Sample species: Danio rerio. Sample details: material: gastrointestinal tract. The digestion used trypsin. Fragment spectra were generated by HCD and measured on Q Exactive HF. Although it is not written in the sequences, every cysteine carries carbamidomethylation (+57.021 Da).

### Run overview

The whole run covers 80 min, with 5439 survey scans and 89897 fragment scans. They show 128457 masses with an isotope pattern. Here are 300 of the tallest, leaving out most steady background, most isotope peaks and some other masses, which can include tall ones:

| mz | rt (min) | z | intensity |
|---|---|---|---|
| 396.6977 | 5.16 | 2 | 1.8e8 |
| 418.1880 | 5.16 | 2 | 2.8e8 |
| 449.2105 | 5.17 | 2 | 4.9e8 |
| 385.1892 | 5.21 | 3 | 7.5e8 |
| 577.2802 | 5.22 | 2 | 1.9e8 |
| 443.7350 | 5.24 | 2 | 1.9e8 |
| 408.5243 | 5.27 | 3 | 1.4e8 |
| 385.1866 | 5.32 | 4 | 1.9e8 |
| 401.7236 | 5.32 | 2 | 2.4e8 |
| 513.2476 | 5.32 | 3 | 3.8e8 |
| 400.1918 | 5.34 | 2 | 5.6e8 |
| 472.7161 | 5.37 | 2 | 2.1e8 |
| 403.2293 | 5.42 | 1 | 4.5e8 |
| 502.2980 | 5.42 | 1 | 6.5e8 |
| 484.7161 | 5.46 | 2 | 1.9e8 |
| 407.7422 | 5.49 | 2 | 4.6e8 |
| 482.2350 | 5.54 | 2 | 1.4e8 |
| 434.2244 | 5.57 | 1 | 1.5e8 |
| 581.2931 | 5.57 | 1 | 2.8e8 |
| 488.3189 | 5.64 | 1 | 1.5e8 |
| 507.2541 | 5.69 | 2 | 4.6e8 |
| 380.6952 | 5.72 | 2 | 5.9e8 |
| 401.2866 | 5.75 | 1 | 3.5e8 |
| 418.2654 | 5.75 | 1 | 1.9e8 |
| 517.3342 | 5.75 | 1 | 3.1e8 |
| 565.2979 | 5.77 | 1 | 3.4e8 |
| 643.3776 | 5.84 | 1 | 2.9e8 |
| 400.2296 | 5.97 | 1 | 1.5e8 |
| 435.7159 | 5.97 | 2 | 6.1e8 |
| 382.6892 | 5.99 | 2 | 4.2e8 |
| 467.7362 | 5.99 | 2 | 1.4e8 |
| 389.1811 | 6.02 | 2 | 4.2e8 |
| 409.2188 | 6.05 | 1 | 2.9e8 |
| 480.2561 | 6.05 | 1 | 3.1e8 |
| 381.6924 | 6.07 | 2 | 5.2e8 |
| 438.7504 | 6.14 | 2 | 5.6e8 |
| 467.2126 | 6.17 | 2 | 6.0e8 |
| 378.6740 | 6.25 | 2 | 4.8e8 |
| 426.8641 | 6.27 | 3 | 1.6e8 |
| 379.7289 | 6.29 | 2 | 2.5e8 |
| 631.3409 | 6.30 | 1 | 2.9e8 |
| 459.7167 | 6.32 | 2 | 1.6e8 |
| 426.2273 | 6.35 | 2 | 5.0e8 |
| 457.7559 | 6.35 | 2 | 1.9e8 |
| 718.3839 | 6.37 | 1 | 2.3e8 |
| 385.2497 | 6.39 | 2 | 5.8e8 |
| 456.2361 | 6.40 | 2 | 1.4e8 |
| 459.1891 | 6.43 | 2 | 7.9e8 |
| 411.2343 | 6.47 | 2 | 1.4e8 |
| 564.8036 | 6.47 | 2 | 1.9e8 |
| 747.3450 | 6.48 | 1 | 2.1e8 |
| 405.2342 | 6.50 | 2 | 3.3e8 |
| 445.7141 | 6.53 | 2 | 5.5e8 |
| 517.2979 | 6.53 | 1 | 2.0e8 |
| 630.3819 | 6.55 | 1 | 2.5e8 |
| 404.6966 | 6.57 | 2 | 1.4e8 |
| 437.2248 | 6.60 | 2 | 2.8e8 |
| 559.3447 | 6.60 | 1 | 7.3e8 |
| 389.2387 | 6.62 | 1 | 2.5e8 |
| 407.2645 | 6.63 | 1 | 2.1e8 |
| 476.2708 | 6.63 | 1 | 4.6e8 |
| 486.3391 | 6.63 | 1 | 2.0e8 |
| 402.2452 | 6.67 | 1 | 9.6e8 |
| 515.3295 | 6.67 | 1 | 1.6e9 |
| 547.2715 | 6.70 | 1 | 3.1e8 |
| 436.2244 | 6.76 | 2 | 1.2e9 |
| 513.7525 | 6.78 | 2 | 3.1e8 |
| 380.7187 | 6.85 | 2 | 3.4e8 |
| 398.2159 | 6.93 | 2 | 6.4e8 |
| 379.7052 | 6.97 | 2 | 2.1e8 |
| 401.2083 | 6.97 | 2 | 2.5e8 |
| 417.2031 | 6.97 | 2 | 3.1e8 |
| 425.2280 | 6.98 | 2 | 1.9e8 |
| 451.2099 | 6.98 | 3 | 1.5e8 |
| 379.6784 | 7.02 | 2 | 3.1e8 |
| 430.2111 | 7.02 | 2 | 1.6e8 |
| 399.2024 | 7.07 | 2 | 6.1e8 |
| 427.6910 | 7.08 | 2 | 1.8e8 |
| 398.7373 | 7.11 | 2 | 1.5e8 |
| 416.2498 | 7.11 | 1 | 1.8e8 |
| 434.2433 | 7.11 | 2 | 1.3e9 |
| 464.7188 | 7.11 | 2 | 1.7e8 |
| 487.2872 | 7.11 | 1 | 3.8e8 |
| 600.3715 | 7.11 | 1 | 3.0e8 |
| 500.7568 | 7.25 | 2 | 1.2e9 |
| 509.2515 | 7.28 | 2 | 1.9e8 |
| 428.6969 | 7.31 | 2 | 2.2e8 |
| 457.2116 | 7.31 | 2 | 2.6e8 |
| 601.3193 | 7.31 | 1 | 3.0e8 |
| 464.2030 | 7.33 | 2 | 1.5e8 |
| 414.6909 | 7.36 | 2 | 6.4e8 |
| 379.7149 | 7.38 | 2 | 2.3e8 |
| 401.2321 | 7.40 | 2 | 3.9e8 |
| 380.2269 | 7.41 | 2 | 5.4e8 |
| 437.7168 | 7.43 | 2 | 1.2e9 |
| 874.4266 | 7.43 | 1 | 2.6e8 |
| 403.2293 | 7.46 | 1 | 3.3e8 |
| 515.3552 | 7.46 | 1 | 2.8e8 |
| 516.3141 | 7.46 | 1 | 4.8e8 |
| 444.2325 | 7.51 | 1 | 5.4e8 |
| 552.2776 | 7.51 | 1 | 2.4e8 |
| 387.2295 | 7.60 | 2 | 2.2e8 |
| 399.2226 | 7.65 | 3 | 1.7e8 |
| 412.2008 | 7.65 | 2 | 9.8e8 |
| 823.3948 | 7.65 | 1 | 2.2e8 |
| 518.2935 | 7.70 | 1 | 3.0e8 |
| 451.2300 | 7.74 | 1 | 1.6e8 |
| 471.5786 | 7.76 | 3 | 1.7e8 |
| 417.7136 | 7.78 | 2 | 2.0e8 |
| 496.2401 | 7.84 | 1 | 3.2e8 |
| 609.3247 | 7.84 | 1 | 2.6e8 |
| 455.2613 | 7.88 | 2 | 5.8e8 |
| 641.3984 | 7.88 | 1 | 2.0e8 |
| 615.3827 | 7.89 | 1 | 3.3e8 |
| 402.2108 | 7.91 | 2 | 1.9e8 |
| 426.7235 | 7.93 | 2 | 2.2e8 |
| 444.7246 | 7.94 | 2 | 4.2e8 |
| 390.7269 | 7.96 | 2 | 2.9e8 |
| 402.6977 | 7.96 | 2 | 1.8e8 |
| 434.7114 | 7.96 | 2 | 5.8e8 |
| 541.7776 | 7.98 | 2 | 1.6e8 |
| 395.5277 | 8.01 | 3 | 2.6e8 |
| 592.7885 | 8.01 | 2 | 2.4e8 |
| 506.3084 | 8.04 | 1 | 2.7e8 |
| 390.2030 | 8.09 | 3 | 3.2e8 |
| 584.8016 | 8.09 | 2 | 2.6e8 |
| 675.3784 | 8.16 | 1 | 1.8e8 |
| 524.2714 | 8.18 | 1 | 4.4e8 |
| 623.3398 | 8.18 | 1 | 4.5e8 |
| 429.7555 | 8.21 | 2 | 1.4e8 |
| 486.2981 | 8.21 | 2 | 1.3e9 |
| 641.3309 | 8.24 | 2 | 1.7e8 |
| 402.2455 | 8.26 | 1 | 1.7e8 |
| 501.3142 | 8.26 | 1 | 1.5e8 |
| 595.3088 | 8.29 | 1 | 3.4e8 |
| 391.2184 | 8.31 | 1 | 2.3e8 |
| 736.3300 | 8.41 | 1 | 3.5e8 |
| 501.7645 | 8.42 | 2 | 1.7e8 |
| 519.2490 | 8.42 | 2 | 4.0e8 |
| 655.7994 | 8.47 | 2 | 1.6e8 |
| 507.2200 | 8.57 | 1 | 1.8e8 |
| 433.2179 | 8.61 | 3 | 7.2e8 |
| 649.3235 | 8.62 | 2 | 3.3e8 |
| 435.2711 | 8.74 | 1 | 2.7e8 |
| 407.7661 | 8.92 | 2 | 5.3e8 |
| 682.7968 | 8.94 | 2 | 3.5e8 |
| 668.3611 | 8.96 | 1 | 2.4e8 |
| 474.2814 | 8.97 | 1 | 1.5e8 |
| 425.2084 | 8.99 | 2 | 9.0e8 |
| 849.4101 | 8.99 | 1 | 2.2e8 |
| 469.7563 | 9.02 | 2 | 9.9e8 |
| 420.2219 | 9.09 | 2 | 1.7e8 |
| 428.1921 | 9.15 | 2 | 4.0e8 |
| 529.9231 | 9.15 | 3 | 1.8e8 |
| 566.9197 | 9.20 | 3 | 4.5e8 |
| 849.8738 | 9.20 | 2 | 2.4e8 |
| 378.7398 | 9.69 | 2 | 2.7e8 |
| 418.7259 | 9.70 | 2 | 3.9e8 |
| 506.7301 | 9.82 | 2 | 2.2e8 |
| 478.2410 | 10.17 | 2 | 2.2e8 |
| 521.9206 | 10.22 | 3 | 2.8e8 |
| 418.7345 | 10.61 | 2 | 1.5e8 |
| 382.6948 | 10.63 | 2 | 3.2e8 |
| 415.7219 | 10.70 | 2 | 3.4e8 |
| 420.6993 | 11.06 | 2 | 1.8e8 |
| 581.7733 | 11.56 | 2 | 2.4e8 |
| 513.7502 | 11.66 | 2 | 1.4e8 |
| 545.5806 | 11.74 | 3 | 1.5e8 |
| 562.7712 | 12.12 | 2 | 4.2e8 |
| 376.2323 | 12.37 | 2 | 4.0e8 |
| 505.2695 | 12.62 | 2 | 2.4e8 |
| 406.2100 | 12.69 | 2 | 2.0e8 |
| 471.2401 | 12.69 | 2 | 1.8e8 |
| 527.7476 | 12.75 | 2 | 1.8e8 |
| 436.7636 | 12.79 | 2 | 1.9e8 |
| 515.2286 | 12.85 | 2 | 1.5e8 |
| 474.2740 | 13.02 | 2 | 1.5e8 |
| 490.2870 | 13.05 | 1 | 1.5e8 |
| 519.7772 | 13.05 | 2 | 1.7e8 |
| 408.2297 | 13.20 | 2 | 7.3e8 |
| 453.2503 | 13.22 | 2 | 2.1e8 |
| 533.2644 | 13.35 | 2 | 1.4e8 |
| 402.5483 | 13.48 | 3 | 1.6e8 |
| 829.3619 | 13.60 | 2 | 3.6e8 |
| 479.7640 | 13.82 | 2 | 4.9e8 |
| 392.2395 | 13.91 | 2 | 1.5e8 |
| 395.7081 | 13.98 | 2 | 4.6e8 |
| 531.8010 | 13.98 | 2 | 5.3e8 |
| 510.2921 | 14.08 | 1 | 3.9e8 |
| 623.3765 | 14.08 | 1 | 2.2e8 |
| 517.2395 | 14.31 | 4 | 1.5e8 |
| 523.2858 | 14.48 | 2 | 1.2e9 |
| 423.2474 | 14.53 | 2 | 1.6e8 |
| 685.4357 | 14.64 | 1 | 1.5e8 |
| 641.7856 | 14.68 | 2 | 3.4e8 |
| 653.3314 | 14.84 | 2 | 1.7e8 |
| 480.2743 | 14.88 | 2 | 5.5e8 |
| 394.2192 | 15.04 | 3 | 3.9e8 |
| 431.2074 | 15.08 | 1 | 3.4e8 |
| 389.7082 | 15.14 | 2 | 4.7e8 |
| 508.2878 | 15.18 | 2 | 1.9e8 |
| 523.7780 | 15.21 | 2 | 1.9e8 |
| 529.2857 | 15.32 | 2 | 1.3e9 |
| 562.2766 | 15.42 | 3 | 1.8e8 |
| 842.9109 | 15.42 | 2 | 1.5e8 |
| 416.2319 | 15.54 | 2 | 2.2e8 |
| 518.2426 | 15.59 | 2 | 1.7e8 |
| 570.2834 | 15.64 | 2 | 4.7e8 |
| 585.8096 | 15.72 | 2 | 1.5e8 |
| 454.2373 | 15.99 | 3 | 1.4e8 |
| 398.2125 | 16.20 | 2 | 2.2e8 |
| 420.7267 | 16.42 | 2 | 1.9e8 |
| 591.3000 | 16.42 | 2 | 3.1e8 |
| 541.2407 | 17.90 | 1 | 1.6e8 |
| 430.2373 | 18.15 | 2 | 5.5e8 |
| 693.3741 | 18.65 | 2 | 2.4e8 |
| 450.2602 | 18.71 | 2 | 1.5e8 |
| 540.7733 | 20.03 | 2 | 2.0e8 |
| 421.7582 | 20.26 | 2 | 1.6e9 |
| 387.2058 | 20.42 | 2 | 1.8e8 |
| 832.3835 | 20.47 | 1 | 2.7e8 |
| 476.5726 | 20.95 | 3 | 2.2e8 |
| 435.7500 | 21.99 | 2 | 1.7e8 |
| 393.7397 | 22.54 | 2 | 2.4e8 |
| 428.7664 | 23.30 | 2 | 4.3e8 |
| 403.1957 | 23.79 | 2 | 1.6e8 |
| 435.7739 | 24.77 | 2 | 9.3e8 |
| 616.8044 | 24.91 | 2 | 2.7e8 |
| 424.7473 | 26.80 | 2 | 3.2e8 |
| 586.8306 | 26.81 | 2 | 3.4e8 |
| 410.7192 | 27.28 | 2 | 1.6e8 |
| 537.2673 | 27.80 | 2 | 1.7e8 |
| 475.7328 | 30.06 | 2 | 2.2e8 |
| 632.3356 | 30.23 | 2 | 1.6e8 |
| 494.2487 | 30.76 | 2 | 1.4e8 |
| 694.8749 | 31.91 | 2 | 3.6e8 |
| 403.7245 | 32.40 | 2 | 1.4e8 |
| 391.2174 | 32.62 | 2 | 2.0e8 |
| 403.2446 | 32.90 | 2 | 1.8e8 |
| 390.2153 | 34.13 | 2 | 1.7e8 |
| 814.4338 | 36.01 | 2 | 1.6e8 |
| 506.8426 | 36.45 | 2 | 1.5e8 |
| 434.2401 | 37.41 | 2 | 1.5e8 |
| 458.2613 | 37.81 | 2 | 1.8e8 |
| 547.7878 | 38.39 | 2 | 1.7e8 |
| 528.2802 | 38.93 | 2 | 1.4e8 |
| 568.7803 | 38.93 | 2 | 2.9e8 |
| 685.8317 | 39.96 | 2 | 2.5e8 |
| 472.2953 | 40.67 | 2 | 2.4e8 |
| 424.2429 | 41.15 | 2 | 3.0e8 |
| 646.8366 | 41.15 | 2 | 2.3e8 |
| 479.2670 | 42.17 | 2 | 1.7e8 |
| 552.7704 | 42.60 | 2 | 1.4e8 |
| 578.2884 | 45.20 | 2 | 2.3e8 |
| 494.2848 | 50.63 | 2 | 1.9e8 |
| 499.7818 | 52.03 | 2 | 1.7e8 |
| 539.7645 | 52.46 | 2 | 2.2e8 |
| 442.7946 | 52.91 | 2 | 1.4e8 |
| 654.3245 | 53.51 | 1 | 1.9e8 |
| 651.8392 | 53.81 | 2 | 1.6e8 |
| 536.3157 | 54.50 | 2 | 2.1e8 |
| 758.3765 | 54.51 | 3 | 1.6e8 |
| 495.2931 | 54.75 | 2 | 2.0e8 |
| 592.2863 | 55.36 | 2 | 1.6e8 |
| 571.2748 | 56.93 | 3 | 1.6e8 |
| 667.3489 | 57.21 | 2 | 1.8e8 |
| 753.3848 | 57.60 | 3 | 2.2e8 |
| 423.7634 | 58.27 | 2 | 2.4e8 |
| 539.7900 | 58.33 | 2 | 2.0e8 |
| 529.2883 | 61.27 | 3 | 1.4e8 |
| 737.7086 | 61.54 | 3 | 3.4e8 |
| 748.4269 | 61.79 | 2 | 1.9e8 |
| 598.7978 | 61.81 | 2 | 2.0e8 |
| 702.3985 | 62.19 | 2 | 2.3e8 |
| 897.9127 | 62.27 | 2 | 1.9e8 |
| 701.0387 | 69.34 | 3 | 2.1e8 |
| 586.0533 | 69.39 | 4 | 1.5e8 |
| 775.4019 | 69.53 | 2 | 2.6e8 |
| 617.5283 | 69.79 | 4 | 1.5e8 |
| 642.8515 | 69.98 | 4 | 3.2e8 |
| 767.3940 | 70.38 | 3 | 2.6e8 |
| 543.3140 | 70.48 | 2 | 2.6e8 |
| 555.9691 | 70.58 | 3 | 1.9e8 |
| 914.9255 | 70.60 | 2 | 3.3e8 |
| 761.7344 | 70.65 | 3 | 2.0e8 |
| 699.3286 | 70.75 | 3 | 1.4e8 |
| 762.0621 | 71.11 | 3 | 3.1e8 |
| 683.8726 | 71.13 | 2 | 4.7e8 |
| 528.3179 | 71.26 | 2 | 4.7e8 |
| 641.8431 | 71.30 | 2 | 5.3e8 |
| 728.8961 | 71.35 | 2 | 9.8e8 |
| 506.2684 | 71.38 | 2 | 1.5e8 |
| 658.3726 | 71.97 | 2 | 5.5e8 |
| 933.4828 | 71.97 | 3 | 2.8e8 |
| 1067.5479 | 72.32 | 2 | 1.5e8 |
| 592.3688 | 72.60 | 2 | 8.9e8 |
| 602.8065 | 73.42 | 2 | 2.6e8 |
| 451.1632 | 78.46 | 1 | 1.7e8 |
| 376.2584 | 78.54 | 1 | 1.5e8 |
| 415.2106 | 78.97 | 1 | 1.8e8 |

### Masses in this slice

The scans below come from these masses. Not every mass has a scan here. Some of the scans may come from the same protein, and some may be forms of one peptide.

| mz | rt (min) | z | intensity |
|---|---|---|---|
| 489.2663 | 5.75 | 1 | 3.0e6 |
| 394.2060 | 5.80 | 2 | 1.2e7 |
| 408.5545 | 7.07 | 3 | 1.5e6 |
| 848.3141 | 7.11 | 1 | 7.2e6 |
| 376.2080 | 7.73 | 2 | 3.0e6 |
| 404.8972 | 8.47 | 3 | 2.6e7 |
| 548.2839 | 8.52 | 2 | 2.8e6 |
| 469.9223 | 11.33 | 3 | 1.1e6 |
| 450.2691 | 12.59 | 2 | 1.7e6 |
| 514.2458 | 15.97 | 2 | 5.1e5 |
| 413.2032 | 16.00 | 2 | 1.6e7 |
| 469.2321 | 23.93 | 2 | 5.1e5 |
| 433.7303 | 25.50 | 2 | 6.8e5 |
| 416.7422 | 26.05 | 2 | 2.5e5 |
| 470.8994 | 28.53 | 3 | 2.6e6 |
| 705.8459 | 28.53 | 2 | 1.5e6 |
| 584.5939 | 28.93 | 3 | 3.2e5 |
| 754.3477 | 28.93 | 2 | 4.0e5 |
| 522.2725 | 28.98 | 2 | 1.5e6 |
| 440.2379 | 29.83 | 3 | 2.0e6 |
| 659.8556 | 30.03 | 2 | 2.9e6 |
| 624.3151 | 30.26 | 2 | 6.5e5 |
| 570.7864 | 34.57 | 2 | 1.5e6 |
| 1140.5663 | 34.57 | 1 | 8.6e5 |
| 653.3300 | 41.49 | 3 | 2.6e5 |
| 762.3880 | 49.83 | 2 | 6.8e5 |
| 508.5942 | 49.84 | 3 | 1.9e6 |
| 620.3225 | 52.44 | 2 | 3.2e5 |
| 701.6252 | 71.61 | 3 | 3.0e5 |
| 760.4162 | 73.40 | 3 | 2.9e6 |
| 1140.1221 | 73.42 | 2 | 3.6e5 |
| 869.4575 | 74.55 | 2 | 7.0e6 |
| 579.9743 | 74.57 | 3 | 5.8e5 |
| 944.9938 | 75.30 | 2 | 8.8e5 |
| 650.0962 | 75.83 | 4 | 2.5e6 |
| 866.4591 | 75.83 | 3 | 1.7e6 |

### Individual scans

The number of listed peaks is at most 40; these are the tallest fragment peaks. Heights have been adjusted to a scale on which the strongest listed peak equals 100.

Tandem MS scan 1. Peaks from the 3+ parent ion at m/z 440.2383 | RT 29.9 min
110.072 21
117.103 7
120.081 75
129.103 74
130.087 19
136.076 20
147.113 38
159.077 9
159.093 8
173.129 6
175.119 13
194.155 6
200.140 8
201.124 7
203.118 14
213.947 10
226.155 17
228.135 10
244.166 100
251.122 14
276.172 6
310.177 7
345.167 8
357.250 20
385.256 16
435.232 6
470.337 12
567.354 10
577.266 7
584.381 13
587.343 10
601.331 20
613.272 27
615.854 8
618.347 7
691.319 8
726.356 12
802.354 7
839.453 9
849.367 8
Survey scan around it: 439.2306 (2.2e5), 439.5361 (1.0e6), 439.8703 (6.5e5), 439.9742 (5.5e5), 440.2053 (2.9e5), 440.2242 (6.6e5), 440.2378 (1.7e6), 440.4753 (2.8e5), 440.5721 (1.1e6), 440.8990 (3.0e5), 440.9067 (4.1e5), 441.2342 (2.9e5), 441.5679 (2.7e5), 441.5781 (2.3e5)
Annotation:
  147.113 y1
  244.166 y2
  357.250 y3
  470.337 y4
  584.381 y5
  310.177 y9 3+
  276.172 b2
  577.266 b5
  849.367 b8
  129.103 y1-H2O
  130.087 y1-NH3
  226.155 y2-H2O
  567.354 y5-NH3
  839.453 y8-H2O
  159.077 internal GT
  200.140 internal NL-CO
  228.135 internal NL
  120.081 imm. F
ID: FKDADGTNLLPK (99%)
Protein: 6-phosphogluconate dehydrogenase, decarboxylating (pgd, F1Q883)

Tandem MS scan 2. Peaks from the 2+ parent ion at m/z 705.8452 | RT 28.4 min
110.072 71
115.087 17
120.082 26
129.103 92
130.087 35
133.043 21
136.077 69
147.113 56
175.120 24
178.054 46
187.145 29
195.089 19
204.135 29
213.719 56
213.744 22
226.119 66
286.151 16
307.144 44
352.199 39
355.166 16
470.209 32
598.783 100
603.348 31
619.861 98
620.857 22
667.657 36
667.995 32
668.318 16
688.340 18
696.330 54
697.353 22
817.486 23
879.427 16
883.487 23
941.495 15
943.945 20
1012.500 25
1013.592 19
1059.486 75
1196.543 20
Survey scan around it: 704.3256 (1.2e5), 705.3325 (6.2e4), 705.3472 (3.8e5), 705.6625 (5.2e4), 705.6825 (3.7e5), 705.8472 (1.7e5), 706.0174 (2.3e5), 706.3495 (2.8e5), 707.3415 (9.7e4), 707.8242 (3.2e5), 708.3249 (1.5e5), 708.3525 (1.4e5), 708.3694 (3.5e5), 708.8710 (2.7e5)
Annotation:
  147.113 y1
  307.144 y2
  470.209 y3
  1059.486 y8
  1196.543 y9
  598.783 y9 2+
  352.199 b3
  941.495 b8
  129.103 y1-H2O
  130.087 y1-NH3
  187.145 a2
  110.072 imm. H
  133.043 imm. C(cam)
  136.077 imm. Y
ID: TLHGLQQYYCK (99%)
Protein: RNA helicase (ddx39ab, Q803W0)

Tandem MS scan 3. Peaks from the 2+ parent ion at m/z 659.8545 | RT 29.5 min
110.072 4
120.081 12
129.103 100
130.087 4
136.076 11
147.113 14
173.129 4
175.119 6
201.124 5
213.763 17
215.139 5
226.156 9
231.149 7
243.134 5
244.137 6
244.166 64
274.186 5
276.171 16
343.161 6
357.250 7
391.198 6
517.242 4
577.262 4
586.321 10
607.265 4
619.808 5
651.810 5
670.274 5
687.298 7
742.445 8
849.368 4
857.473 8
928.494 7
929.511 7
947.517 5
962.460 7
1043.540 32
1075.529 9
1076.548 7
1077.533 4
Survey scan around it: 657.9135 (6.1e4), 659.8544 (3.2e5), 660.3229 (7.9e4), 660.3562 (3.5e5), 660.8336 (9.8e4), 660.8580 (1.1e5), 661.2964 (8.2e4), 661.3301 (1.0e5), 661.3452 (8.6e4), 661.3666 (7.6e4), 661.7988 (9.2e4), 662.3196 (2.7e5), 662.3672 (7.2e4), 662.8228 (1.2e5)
The same neutral mass as scan 1, in a different charge state and at about the same time. Shared peaks include that scan's b2, b5, b8, y1, y2 and y3.
Annotation:
  147.113 y1
  244.166 y2
  357.250 y3
  742.445 y7
  857.473 y8
  1043.540 y10
  586.321 y11 2+
  276.171 b2
  391.198 b3
  577.262 b5
  849.368 b8
  962.460 b9
  129.103 y1-H2O
  130.087 y1-NH3
  226.156 y2-H2O
  120.081 imm. F
ID: FKDADGTNLLPK (99%)
Protein: 6-phosphogluconate dehydrogenase, decarboxylating (pgd, F1Q883)

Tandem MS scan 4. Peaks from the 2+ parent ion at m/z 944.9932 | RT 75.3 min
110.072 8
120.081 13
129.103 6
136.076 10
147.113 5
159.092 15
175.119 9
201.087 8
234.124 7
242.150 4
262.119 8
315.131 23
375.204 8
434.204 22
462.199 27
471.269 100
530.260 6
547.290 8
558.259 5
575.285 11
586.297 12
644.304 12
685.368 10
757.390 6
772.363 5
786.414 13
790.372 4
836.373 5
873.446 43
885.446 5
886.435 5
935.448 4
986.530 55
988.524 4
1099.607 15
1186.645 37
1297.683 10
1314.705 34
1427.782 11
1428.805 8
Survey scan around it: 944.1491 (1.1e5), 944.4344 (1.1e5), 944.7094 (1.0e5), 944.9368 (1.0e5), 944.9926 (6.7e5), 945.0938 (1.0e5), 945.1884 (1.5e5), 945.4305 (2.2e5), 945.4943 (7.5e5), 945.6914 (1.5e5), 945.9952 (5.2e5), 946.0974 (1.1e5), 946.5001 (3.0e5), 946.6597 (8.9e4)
Annotation:
  175.119 y1
  471.269 y4
  586.297 y5
  685.368 y6
  786.414 y7
  873.446 y8
  986.530 y9
  1099.607 y10
  1186.645 y11
  1314.705 y12
  1427.782 y13
  201.087 b2
  315.131 b3
  462.199 b4
  575.285 b5
  790.372 b7
  1297.683 y12-NH3
  558.259 b5-NH3
  772.363 b7-H2O
  885.446 b8-H2O
  886.435 b8-NH3
  434.204 a4
  547.290 a5
  234.124 internal NF-CO
  242.150 internal IQ
  262.119 internal NF
  375.204 internal NFI
  120.081 imm. F
ID: AENFIQSIISTVDPAQR (99%)
Protein: Phosphoglucomutase-1 (pgm1, Q7SXW7)

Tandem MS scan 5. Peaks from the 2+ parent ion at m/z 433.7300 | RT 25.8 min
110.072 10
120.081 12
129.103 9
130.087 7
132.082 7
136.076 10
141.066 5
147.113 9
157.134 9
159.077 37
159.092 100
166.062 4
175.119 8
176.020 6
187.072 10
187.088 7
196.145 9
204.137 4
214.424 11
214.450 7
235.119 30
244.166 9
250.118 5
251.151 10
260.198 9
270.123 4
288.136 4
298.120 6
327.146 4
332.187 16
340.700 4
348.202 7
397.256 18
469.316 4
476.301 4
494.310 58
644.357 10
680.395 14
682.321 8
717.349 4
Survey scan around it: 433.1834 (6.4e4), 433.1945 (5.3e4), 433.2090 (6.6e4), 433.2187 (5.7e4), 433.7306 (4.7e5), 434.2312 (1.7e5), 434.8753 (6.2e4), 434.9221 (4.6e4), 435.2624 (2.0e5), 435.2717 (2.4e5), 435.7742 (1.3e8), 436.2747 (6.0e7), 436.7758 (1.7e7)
Annotation:
  147.113 y1
  260.198 y2
  397.256 y3
  494.310 y4
  680.395 y5
  340.700 y5 2+
  187.072 b2
  129.103 y1-H2O
  130.087 y1-NH3
  476.301 y4-H2O
  332.187 y5-NH3 2+
  159.077 a2
  235.119 internal PH
  251.151 internal HL
  348.202 internal PHL
  110.072 imm. H
  159.092 imm. W
ID: DAWPHLK (99%)
Protein: 6-phosphogluconate dehydrogenase, decarboxylating (pgd, F1Q883)

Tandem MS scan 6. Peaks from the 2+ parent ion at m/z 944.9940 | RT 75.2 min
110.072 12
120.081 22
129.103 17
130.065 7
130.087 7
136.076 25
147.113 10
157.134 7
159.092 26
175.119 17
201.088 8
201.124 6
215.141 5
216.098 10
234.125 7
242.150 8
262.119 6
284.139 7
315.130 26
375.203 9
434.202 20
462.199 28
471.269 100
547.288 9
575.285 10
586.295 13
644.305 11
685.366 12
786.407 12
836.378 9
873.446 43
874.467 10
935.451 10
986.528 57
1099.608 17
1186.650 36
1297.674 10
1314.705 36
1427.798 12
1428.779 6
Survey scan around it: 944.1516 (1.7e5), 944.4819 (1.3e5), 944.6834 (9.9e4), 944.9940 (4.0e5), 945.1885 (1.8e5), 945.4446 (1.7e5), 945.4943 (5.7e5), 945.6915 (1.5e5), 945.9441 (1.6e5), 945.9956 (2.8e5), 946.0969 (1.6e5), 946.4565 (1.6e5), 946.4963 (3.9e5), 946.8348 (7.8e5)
Same precursor as scan 4 and at about the same time. Shared peaks include scan 4's y6, y7, y8, y9, y10, y11, y12 and y13.
Annotation:
  175.119 y1
  471.269 y4
  586.295 y5
  685.366 y6
  786.407 y7
  873.446 y8
  986.528 y9
  1099.608 y10
  1186.650 y11
  1314.705 y12
  1427.798 y13
  201.088 b2
  315.130 b3
  462.199 b4
  575.285 b5
  1297.674 y12-NH3
  434.202 a4
  547.288 a5
  201.124 internal SI
  216.098 internal QS
  234.125 internal NF-CO
  242.150 internal IQ
  262.119 internal NF
  375.203 internal NFI
  120.081 imm. F
ID: AENFIQSIISTVDPAQR (99%)
Protein: Phosphoglucomutase-1 (pgm1, Q7SXW7)

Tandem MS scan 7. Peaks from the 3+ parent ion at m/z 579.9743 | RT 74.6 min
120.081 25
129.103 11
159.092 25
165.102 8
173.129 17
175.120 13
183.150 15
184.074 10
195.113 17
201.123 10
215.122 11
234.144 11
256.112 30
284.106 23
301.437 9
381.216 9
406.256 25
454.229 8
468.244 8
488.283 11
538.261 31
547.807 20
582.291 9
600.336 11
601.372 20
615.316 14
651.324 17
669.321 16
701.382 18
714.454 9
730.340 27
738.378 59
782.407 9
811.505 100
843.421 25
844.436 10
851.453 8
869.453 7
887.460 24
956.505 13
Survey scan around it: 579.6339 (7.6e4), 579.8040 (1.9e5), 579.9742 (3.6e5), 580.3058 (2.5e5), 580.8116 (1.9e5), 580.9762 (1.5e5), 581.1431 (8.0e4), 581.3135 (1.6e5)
Annotation:
  234.144 y2
  381.216 y3
  615.316 y5
  730.340 y6
  843.421 y7
  956.505 y8
  454.229 b4
  582.291 b5
  669.321 b6
  782.407 b7
  129.103 y1-H2O
  869.453 precursor 2+
  468.244 internal PELQ
  120.081 imm. F
ID: NPELQSLLLDSFFSK (99%)
Protein: 6-phosphogluconate dehydrogenase, decarboxylating (pgd, F1Q883)

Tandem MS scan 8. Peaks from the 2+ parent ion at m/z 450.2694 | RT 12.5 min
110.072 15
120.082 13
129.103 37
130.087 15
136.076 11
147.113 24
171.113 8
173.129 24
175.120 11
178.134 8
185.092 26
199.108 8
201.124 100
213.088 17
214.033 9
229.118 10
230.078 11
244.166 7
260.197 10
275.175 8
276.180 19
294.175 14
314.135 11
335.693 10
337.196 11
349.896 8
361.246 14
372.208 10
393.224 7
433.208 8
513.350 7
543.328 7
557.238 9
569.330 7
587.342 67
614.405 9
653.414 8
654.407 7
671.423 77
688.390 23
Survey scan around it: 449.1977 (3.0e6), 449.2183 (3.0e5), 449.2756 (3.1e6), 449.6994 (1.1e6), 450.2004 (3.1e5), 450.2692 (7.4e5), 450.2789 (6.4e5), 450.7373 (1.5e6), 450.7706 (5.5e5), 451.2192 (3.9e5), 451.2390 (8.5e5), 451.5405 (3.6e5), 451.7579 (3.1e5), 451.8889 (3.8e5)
Annotation:
  147.113 y1
  244.166 y2
  513.350 y4
  614.405 y5
  671.423 y6
  229.118 b2
  129.103 y1-H2O
  130.087 y1-NH3
  653.414 y6-H2O
  201.124 a2
ID: DIGTLRPK (99%)
Protein: Cytochrome P450 46A1.3 isoform X1 (cyp46a1.3, A0AC58I4Y0)

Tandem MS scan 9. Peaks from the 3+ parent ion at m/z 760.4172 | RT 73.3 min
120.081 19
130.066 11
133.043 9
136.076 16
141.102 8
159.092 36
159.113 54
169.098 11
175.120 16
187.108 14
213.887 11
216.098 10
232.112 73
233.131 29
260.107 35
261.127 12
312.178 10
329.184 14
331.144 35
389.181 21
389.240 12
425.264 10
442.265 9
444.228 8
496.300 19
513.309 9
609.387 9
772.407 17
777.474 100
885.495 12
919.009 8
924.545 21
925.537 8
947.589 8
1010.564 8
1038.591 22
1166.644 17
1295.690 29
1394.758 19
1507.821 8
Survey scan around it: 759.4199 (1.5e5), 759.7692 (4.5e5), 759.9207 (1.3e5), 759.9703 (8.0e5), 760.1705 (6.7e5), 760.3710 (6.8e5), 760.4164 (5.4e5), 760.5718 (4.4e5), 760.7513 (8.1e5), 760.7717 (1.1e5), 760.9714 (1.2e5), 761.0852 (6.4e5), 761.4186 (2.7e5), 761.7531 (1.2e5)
Annotation:
  175.120 y1
  312.178 y2
  425.264 y3
  496.300 y4
  609.387 y5
  777.474 y7
  389.240 y7 2+
  924.545 y8
  1038.591 y9
  1166.644 y10
  1295.690 y11
  1394.758 y12
  1010.564 y18 2+
  260.107 b2
  331.144 b3
  444.228 b4
  772.407 b7
  885.495 b8
  133.043 a1
  232.112 a2
  141.102 internal PA-CO
  169.098 internal PA
  216.098 internal SQ
  329.184 internal LSQ
  442.265 internal LSQL
  120.081 imm. F
ID: CVALSQLLVEQNFPAIAIHR (99%)
Protein: RNA helicase (ddx39ab, Q803W0)

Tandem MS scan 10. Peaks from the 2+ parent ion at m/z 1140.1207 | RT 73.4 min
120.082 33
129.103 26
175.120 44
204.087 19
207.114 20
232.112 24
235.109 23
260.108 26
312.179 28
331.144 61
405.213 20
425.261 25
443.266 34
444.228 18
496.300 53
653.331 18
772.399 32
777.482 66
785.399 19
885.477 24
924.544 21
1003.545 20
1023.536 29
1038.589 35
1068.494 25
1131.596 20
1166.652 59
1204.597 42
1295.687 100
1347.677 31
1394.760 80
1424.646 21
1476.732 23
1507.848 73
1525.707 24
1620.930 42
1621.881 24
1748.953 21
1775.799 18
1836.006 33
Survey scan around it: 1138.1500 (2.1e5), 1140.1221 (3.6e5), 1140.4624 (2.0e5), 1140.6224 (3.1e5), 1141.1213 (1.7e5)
Same neutral mass as scan 9, at another charge and at about the same time. Shared peaks include that scan's y3, y4, y7, y8, y9, y10, y11 and y12.
Annotation:
  175.120 y1
  312.179 y2
  425.261 y3
  496.300 y4
  777.482 y7
  924.544 y8
  1038.589 y9
  1166.652 y10
  1295.687 y11
  1394.760 y12
  1507.848 y13
  1620.930 y14
  1836.006 y16
  260.108 b2
  331.144 b3
  444.228 b4
  772.399 b7
  885.477 b8
  232.112 a2
  1131.596 precursor-NH3 2+
  120.082 imm. F
ID: CVALSQLLVEQNFPAIAIHR (99%)
Protein: RNA helicase (ddx39ab, Q803W0)

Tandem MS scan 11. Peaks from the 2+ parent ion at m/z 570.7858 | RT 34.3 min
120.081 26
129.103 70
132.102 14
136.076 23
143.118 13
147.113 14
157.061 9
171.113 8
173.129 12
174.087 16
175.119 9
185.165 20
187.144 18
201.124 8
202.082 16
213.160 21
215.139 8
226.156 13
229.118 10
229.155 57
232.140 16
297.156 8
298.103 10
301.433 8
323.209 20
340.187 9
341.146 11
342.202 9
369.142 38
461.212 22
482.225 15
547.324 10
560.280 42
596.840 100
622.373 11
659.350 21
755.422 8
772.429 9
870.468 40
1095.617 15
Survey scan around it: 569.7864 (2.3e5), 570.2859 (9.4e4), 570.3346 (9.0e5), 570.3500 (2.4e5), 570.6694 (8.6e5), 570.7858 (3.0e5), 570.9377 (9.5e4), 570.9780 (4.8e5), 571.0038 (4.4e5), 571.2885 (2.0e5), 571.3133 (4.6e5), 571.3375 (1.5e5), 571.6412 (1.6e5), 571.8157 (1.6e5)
Annotation:
  175.119 y1
  232.140 y2
  461.212 y5
  560.280 y6
  659.350 y7
  772.429 y8
  298.103 b3
  369.142 b4
  482.225 b5
  341.146 a4
ID: [Gln->pyro-Glu]-QEGALVVGGDGR (99%)
Protein: Phosphoglucomutase-1 (pgm1, Q7SXW7)

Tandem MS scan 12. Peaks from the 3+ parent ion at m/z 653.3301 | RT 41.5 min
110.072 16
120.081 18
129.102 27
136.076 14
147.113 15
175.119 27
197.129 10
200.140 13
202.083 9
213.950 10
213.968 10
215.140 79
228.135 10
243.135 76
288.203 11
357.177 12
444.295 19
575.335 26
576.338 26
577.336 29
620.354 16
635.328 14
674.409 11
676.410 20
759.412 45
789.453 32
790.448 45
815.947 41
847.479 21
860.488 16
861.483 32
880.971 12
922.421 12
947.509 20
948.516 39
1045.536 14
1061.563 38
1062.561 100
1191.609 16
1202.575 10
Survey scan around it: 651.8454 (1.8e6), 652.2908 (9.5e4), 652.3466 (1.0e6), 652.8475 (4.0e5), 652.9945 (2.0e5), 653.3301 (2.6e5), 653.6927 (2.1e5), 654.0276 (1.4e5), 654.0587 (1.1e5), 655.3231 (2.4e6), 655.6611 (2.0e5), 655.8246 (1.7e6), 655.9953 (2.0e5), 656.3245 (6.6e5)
Annotation: none
ID: no reliable match

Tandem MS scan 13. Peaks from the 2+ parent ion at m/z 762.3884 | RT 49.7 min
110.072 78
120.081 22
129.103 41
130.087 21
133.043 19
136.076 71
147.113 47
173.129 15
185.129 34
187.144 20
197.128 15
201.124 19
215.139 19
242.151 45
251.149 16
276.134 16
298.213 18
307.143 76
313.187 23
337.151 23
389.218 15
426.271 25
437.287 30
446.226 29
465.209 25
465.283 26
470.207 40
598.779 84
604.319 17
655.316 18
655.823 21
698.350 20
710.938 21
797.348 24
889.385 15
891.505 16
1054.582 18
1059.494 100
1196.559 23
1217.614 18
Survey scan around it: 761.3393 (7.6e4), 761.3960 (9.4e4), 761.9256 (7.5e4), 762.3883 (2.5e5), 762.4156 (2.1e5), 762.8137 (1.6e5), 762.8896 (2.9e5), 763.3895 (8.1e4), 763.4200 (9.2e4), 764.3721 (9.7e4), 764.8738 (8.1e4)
Relative to scan 2, the neutral mass is about 113.09 Da heavier. The peaks in common include that scan's y1, y2, y3, y8, y9 and y9 2+. Moved by the same mass: that scan's b3 to 465.283 (b4 here).
Annotation:
  147.113 y1
  307.143 y2
  470.207 y3
  889.385 y6
  1059.494 y8
  1196.559 y9
  598.779 y9 2+
  655.316 y10 2+
  215.139 b2
  465.283 b4
  891.505 b8
  129.103 y1-H2O
  130.087 y1-NH3
  197.128 b2-H2O
  187.144 a2
  437.287 a4
  242.151 internal LQ
  251.149 internal LH
  110.072 imm. H
  133.043 imm. C(cam)
  136.076 imm. Y
  655.823 y10 2+ iso1
ID: LTLHGLQQYYCK (99%)
Protein: RNA helicase (ddx39ab, Q803W0)

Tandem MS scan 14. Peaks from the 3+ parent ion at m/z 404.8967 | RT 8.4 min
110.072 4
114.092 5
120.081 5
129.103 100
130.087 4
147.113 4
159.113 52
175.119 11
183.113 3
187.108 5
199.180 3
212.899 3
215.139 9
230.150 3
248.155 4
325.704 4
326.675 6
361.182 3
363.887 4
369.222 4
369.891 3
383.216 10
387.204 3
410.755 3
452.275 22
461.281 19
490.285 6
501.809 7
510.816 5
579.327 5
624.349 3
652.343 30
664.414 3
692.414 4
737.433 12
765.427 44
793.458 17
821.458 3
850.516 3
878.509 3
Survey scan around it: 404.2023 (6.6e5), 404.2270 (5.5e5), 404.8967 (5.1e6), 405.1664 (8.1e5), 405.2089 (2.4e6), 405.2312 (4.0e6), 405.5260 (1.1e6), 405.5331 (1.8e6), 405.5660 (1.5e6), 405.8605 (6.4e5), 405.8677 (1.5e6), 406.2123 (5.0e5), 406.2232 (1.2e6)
Annotation:
  147.113 y1
  652.343 b6
  326.675 b6 2+
  765.427 b7
  383.216 b7 2+
  878.509 b8
  129.103 y1-H2O
  130.087 y1-NH3
  187.108 y2-NH3
  624.349 a6
  737.433 a7
  850.516 a8
  110.072 imm. H
ID: LHNISSILMGK (30%); another sequence or form (70%)
Protein: Protein NLRC5 isoform X1 (nlrc5, A0AC58HSH2), if the peptide is right

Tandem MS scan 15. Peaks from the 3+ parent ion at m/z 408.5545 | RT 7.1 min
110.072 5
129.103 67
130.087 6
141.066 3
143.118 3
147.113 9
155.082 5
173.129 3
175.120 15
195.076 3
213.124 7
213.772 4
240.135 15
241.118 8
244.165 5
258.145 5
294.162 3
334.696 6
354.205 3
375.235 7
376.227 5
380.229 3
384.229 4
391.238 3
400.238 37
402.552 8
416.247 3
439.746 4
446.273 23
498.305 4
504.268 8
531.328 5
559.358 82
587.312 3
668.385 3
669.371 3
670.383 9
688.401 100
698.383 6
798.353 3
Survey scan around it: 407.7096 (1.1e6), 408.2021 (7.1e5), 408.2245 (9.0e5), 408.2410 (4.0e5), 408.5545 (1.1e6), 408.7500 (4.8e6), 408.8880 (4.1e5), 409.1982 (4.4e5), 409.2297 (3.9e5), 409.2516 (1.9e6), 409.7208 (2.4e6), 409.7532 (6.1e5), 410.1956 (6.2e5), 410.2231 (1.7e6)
Annotation:
  175.120 y1
  531.328 y4
  668.385 y5
  334.696 y5 2+
  384.229 y6 2+
  439.746 y7-H2O 2+
  504.268 y8-NH3 2+
  402.552 precursor-H2O 3+
  110.072 imm. H
ID: QAQEVHDKLR (70%); another sequence or form (30%)
Protein: Triosephosphate isomerase B (tpi1b, Q90XG0), if the peptide is right

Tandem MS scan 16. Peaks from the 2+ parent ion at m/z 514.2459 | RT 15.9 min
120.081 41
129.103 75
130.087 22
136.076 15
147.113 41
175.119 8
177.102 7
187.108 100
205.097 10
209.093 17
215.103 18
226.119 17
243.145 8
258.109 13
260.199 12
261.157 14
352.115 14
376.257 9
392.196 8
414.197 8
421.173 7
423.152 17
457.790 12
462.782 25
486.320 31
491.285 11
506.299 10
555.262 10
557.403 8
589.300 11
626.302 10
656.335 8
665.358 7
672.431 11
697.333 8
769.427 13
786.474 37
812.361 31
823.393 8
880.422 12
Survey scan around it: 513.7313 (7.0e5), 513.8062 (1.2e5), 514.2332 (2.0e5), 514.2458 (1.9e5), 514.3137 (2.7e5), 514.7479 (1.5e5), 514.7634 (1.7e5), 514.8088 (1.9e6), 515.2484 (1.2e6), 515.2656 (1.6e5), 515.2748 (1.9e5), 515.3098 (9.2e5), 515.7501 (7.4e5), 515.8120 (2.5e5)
Annotation:
  147.113 y1
  589.300 y5
  823.393 y7
  880.422 y8
  205.097 b2
  129.103 y1-H2O
  130.087 y1-NH3
  177.102 a2
  120.081 imm. F
ID: FGSFANEQK (99%)
Protein: Phospholipase (pld1b, A0A8M9PGG2)

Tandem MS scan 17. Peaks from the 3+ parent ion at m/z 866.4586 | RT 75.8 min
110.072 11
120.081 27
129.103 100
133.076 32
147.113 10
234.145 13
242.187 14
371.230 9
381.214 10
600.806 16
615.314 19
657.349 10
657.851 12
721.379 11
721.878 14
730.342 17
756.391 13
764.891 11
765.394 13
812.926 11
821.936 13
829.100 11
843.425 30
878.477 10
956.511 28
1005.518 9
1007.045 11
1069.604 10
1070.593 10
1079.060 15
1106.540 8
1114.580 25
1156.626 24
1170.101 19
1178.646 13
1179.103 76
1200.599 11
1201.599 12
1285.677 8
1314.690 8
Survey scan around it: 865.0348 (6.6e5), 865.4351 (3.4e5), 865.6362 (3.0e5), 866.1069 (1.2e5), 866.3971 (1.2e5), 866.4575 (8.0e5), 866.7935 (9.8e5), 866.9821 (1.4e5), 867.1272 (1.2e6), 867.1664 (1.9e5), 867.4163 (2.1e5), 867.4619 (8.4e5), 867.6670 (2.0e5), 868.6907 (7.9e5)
Against scan 7, this peptide measures about 859.45 Da heavier. Recurring here: scan 7's y2, y3, y5, y6, y7 and y8.
Annotation:
  147.113 y1
  234.145 y2
  381.214 y3
  615.314 y5
  730.342 y6
  843.425 y7
  956.511 y8
  1069.604 y9
  1156.626 y10
  242.187 b2
  371.230 b3
  1200.599 b10
  600.806 b10 2+
  657.349 b11 2+
  721.379 b12 2+
  764.891 b13 2+
  129.103 y1-H2O
  812.926 b14-NH3 2+
  120.081 imm. F
  657.851 b11 2+ iso1
  721.878 b12 2+ iso1
  765.394 b13 2+ iso1
  1201.599 b10 iso1
ID: IKEAFDRNPELQSLLLDSFFSK (99%)
Protein: 6-phosphogluconate dehydrogenase, decarboxylating (pgd, F1Q883)

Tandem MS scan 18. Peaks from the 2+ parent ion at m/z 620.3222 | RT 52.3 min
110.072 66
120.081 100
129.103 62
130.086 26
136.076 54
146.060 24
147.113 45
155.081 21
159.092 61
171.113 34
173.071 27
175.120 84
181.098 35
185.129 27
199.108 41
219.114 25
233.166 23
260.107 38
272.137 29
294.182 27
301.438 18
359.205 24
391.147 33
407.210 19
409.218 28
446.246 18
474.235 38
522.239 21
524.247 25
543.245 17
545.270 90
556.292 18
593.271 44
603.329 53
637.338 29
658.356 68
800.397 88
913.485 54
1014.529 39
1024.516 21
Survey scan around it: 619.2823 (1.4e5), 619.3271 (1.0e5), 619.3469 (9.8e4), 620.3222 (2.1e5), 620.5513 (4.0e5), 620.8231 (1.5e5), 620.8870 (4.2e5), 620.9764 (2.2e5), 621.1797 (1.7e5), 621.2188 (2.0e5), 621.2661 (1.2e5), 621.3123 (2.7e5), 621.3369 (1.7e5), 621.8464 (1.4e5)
Annotation:
  175.120 y1
  409.218 y3
  524.247 y4
  637.338 y5
  800.397 y6
  913.485 y7
  1014.529 y8
  556.292 y9 2+
  136.076 imm. Y
ID: GAPTIYLDYAR (99%)
Protein: Triosephosphate isomerase B (tpi1b, Q90XG0)

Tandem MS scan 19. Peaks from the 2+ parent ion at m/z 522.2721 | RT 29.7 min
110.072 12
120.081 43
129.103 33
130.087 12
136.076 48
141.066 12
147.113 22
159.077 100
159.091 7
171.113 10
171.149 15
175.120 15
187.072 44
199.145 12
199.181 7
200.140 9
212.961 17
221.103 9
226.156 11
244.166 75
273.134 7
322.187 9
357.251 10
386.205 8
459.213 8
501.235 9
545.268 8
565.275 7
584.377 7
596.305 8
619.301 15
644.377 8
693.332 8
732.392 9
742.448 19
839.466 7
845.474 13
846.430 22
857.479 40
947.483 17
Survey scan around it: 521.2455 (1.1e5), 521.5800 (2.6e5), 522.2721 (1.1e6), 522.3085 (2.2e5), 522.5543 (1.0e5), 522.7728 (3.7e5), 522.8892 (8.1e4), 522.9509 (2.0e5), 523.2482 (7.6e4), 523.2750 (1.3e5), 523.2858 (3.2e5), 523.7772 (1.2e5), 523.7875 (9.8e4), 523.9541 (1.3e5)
Relative to scan 1, the neutral mass is about 275.16 Da lighter. Shared peaks include scan 1's y1, y2, y3 and y5.
Annotation:
  147.113 y1
  244.166 y2
  357.251 y3
  584.377 y5
  742.448 y7
  857.479 y8
  187.072 b2
  129.103 y1-H2O
  130.087 y1-NH3
  226.156 y2-H2O
  839.466 y8-H2O
  159.077 a2
  386.205 internal GTNL
ID: DADGTNLLPK (99%)
Protein: 6-phosphogluconate dehydrogenase, decarboxylating (pgd, F1Q883)

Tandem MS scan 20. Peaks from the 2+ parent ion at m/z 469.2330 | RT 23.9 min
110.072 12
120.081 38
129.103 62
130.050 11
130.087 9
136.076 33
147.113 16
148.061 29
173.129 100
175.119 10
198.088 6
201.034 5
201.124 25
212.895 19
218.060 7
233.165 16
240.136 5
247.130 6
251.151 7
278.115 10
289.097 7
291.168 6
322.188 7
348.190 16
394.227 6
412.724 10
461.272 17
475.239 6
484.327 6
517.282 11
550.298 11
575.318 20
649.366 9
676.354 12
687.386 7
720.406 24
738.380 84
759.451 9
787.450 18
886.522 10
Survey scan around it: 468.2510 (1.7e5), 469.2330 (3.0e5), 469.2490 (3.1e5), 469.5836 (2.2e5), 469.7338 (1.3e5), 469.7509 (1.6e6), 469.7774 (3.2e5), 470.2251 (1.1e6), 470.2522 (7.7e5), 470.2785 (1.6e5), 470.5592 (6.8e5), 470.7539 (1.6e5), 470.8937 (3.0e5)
Annotation:
  175.119 y1
  322.188 y2
  550.298 y4
  649.366 y5
  720.406 y6
  218.060 b2
  289.097 b3
  120.081 imm. F
ID: GCAVVEFR (99%)
Protein: Heterogeneous nuclear ribonucleoprotein M (hnrnpm, F1R2E0)

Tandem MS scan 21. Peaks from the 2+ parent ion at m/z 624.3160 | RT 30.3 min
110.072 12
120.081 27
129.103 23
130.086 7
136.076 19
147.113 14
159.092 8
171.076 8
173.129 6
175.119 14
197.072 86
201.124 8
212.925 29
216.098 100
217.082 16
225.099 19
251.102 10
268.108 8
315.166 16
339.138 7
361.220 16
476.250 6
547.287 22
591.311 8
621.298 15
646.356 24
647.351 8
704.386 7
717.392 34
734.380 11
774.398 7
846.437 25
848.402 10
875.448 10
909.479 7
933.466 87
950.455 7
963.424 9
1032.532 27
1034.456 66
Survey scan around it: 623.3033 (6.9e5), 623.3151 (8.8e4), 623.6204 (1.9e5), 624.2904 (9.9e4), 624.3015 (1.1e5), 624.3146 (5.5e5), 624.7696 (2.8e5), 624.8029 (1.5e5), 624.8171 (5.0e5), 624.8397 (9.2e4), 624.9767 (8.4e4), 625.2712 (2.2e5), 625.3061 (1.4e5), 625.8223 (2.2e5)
Annotation:
  175.119 y1
  361.220 y3
  476.250 y4
  547.287 y5
  646.356 y6
  717.392 y7
  846.437 y8
  933.466 y9
  1032.532 y10
  216.098 b2
  315.166 b3
  217.082 internal SE
ID: TNVSEAVAN[Deamidated]SVR (99%)
Protein: Triosephosphate isomerase B (tpi1b, Q90XG0)

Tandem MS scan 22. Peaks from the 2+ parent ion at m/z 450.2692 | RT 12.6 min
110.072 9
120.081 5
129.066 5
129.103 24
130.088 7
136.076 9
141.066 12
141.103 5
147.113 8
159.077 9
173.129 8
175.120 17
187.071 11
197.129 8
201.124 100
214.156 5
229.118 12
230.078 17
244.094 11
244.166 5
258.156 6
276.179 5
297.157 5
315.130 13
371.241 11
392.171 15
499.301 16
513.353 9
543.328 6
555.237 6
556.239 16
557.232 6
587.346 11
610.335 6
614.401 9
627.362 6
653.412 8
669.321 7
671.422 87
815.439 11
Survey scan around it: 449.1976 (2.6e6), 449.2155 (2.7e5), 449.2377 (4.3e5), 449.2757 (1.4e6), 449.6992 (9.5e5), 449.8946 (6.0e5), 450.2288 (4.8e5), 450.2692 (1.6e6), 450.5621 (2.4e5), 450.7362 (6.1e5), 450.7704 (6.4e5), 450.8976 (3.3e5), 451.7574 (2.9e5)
Same precursor as scan 8 and at about the same time. The peaks in common include that scan's b2, y1, y2, y4, y5 and y6.
Annotation:
  147.113 y1
  244.166 y2
  513.353 y4
  614.401 y5
  671.422 y6
  229.118 b2
  129.103 y1-H2O
  130.088 y1-NH3
  653.412 y6-H2O
  201.124 a2
  141.066 internal GT-H2O
  159.077 internal GT
  371.241 internal TLR
ID: DIGTLRPK (99%)
Protein: Cytochrome P450 46A1.3 isoform X1 (cyp46a1.3, A0AC58I4Y0)

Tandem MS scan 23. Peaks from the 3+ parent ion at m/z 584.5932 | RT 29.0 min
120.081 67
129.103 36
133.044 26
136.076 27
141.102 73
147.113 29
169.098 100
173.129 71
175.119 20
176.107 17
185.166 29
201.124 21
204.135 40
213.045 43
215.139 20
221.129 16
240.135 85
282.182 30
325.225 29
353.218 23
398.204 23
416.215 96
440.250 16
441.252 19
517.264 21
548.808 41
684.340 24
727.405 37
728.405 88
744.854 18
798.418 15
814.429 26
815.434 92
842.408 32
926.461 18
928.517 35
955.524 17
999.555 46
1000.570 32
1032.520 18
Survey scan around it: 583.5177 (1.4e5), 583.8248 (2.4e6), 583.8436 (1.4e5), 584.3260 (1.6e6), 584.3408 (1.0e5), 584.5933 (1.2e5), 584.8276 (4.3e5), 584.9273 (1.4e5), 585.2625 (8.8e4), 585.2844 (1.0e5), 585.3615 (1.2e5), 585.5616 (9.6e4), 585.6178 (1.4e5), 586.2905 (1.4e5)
Annotation:
  175.119 y1
  684.340 y6
  842.408 y8
  201.124 b2
  173.129 a2
  120.081 imm. F
  133.044 imm. C(cam)
ID: SLCGEESFGTGSDHIR (75%); another sequence or form (25%)
Protein: Phosphoglucomutase-1 (pgm1, Q7SXW7), if the peptide is right

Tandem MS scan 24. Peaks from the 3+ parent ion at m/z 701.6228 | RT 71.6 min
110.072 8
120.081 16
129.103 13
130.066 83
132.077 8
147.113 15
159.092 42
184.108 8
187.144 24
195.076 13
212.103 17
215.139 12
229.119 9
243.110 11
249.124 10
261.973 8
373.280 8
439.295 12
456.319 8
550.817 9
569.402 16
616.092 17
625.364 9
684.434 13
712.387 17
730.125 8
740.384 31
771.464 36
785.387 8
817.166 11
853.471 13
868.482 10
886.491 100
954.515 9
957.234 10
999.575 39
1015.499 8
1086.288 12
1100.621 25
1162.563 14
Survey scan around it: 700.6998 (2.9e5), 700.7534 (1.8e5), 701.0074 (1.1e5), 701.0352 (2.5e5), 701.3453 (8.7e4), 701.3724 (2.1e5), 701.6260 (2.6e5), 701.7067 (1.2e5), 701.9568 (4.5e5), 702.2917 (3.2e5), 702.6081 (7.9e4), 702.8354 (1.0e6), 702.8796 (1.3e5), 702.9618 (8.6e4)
Annotation: none
ID: unknown

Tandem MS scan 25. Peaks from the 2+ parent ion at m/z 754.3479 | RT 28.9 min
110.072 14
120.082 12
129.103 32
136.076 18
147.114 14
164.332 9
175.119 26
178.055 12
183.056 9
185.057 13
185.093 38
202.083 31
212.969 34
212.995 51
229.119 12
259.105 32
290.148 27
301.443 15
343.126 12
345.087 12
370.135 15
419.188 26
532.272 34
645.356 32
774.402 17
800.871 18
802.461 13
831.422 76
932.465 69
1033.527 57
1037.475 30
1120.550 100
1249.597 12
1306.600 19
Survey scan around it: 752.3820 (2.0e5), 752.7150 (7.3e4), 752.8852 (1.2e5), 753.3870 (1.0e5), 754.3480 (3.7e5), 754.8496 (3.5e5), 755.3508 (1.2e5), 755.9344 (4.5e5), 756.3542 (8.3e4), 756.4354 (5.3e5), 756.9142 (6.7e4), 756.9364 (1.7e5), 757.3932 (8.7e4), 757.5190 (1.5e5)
Annotation: none
ID: none found

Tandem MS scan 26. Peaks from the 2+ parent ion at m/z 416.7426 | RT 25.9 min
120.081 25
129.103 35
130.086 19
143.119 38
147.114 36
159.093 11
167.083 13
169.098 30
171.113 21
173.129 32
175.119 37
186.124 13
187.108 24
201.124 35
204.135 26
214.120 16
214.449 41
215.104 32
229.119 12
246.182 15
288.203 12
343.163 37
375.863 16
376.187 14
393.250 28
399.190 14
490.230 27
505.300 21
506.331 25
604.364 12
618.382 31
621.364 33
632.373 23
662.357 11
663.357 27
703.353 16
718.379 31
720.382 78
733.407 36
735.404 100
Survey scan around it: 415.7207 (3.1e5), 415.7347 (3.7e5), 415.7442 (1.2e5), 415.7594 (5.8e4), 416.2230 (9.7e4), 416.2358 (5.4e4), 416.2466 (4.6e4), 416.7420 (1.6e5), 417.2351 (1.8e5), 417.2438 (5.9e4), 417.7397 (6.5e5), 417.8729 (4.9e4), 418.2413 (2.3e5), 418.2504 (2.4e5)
Annotation:
  147.114 y1
  204.135 y2
  505.300 y5
  618.382 y6
  733.407 y7
  215.104 b2
  129.103 y1-H2O
  130.086 y1-NH3
  186.124 y2-H2O
  201.124 y4-NH3 2+
  187.108 a2
ID: VDLSTIGK (95%)
Protein: Phosphoglucomutase-1 (pgm1, Q7SXW7)

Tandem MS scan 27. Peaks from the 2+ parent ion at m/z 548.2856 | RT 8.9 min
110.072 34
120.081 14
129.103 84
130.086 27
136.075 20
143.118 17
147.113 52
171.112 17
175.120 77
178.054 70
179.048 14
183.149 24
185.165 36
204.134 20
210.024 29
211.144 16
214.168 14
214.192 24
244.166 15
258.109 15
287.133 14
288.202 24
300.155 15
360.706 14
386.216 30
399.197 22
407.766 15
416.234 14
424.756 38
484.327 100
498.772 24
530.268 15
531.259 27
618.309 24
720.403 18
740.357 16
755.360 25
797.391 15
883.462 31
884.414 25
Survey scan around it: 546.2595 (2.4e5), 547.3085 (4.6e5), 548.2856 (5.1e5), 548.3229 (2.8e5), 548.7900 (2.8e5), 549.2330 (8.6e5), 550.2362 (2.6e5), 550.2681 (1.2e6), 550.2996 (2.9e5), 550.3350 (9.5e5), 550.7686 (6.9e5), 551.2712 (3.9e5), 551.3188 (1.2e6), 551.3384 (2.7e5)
Annotation: none
ID: no confident match

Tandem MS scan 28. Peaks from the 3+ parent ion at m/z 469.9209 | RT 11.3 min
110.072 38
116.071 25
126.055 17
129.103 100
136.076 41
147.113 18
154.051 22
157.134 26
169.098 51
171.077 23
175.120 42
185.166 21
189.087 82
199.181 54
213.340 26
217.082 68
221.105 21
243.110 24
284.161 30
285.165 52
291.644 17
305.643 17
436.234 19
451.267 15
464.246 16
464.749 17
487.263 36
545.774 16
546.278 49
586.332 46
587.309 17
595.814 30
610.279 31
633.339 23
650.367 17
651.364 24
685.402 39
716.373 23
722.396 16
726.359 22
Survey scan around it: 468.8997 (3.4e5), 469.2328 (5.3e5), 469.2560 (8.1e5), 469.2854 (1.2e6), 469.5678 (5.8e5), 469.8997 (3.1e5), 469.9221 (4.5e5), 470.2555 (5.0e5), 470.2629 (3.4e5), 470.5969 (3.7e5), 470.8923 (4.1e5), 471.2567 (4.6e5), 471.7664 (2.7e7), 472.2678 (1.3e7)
Annotation:
  175.120 y1
  487.263 y5
  586.332 y6
  685.402 y7
  610.279 b5
  305.643 b5 2+
  464.246 precursor-NH3 3+
  110.072 imm. H
ID: KSCPHIVVGTPGR (90%)
Protein: RNA helicase (ddx39ab, Q803W0)

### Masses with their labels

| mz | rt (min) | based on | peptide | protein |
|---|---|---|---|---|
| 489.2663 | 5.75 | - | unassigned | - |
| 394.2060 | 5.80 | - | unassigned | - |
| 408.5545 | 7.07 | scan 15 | QAQEVHDKLR (uncertain) | tpi1b, if the peptide is right |
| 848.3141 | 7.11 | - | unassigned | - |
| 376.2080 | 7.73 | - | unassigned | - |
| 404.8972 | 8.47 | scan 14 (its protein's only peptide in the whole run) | LHNISSILMGK (only a guess) | nlrc5, if the peptide is right (rests on one peptide) |
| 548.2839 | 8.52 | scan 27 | unassigned | - |
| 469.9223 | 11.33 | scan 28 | KSCPHIVVGTPGR | ddx39ab |
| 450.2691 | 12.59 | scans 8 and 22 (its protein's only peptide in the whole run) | DIGTLRPK | cyp46a1.3 (rests on one peptide) |
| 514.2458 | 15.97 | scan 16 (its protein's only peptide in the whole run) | FGSFANEQK | pld1b (rests on one peptide) |
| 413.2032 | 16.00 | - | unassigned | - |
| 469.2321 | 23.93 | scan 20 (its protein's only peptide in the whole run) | GCAVVEFR | hnrnpm (rests on one peptide) |
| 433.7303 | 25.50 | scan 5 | DAWPHLK | pgd |
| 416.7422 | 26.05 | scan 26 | VDLSTIGK | pgm1 |
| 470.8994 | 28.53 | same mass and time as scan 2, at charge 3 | TLHGLQQYYCK | ddx39ab |
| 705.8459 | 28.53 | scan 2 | TLHGLQQYYCK | ddx39ab |
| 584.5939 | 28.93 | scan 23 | SLCGEESFGTGSDHIR (uncertain) | pgm1, if the peptide is right |
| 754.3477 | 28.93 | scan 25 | unassigned | - |
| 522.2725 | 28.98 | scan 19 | DADGTNLLPK | pgd |
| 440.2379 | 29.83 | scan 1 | FKDADGTNLLPK | pgd |
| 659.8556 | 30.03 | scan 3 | FKDADGTNLLPK | pgd |
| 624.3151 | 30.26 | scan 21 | TNVSEAVAN[Deamidated]SVR | tpi1b |
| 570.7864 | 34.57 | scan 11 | [Gln->pyro-Glu]-QEGALVVGGDGR | pgm1 |
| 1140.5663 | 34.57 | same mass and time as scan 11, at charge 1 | [Gln->pyro-Glu]-QEGALVVGGDGR | pgm1 |
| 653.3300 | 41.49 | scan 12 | unassigned | - |
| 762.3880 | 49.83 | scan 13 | LTLHGLQQYYCK | ddx39ab |
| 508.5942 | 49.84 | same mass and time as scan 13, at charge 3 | LTLHGLQQYYCK | ddx39ab |
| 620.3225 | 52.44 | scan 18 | GAPTIYLDYAR | tpi1b |
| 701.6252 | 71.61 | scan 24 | unassigned | - |
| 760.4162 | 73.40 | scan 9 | CVALSQLLVEQNFPAIAIHR | ddx39ab |
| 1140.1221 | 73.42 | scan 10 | CVALSQLLVEQNFPAIAIHR | ddx39ab |
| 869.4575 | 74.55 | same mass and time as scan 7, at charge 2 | NPELQSLLLDSFFSK | pgd |
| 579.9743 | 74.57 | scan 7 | NPELQSLLLDSFFSK | pgd |
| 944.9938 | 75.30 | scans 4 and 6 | AENFIQSIISTVDPAQR | pgm1 |
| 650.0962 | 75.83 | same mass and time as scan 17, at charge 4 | IKEAFDRNPELQSLLLDSFFSK | pgd |
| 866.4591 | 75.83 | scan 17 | IKEAFDRNPELQSLLLDSFFSK | pgd |

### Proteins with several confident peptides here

- Scans 1, 3, 5, 7, 17 and 19: 5 peptides of 6-phosphogluconate dehydrogenase, decarboxylating (pgd, F1Q883). These scans cover residues 176-182, 270-281 and 404-425 of its 511 residues.
- Scans 2, 9, 10, 13 and 28: 4 peptides of RNA helicase (ddx39ab, Q803W0). These scans cover residues 162-174, 256-267 and 299-318 of its 427 residues.
- Scans 4, 6, 11 and 26: 3 peptides of Phosphoglucomutase-1 (pgm1, Q7SXW7). These scans cover residues 36-64 and 165-172 of its 561 residues. Scan 23 may belong here too.
- Scans 18 and 21: 2 peptides of Triosephosphate isomerase B (tpi1b, Q90XG0). These scans cover residues 42-52 and 194-205 of its 248 residues. Scan 15 may belong here too.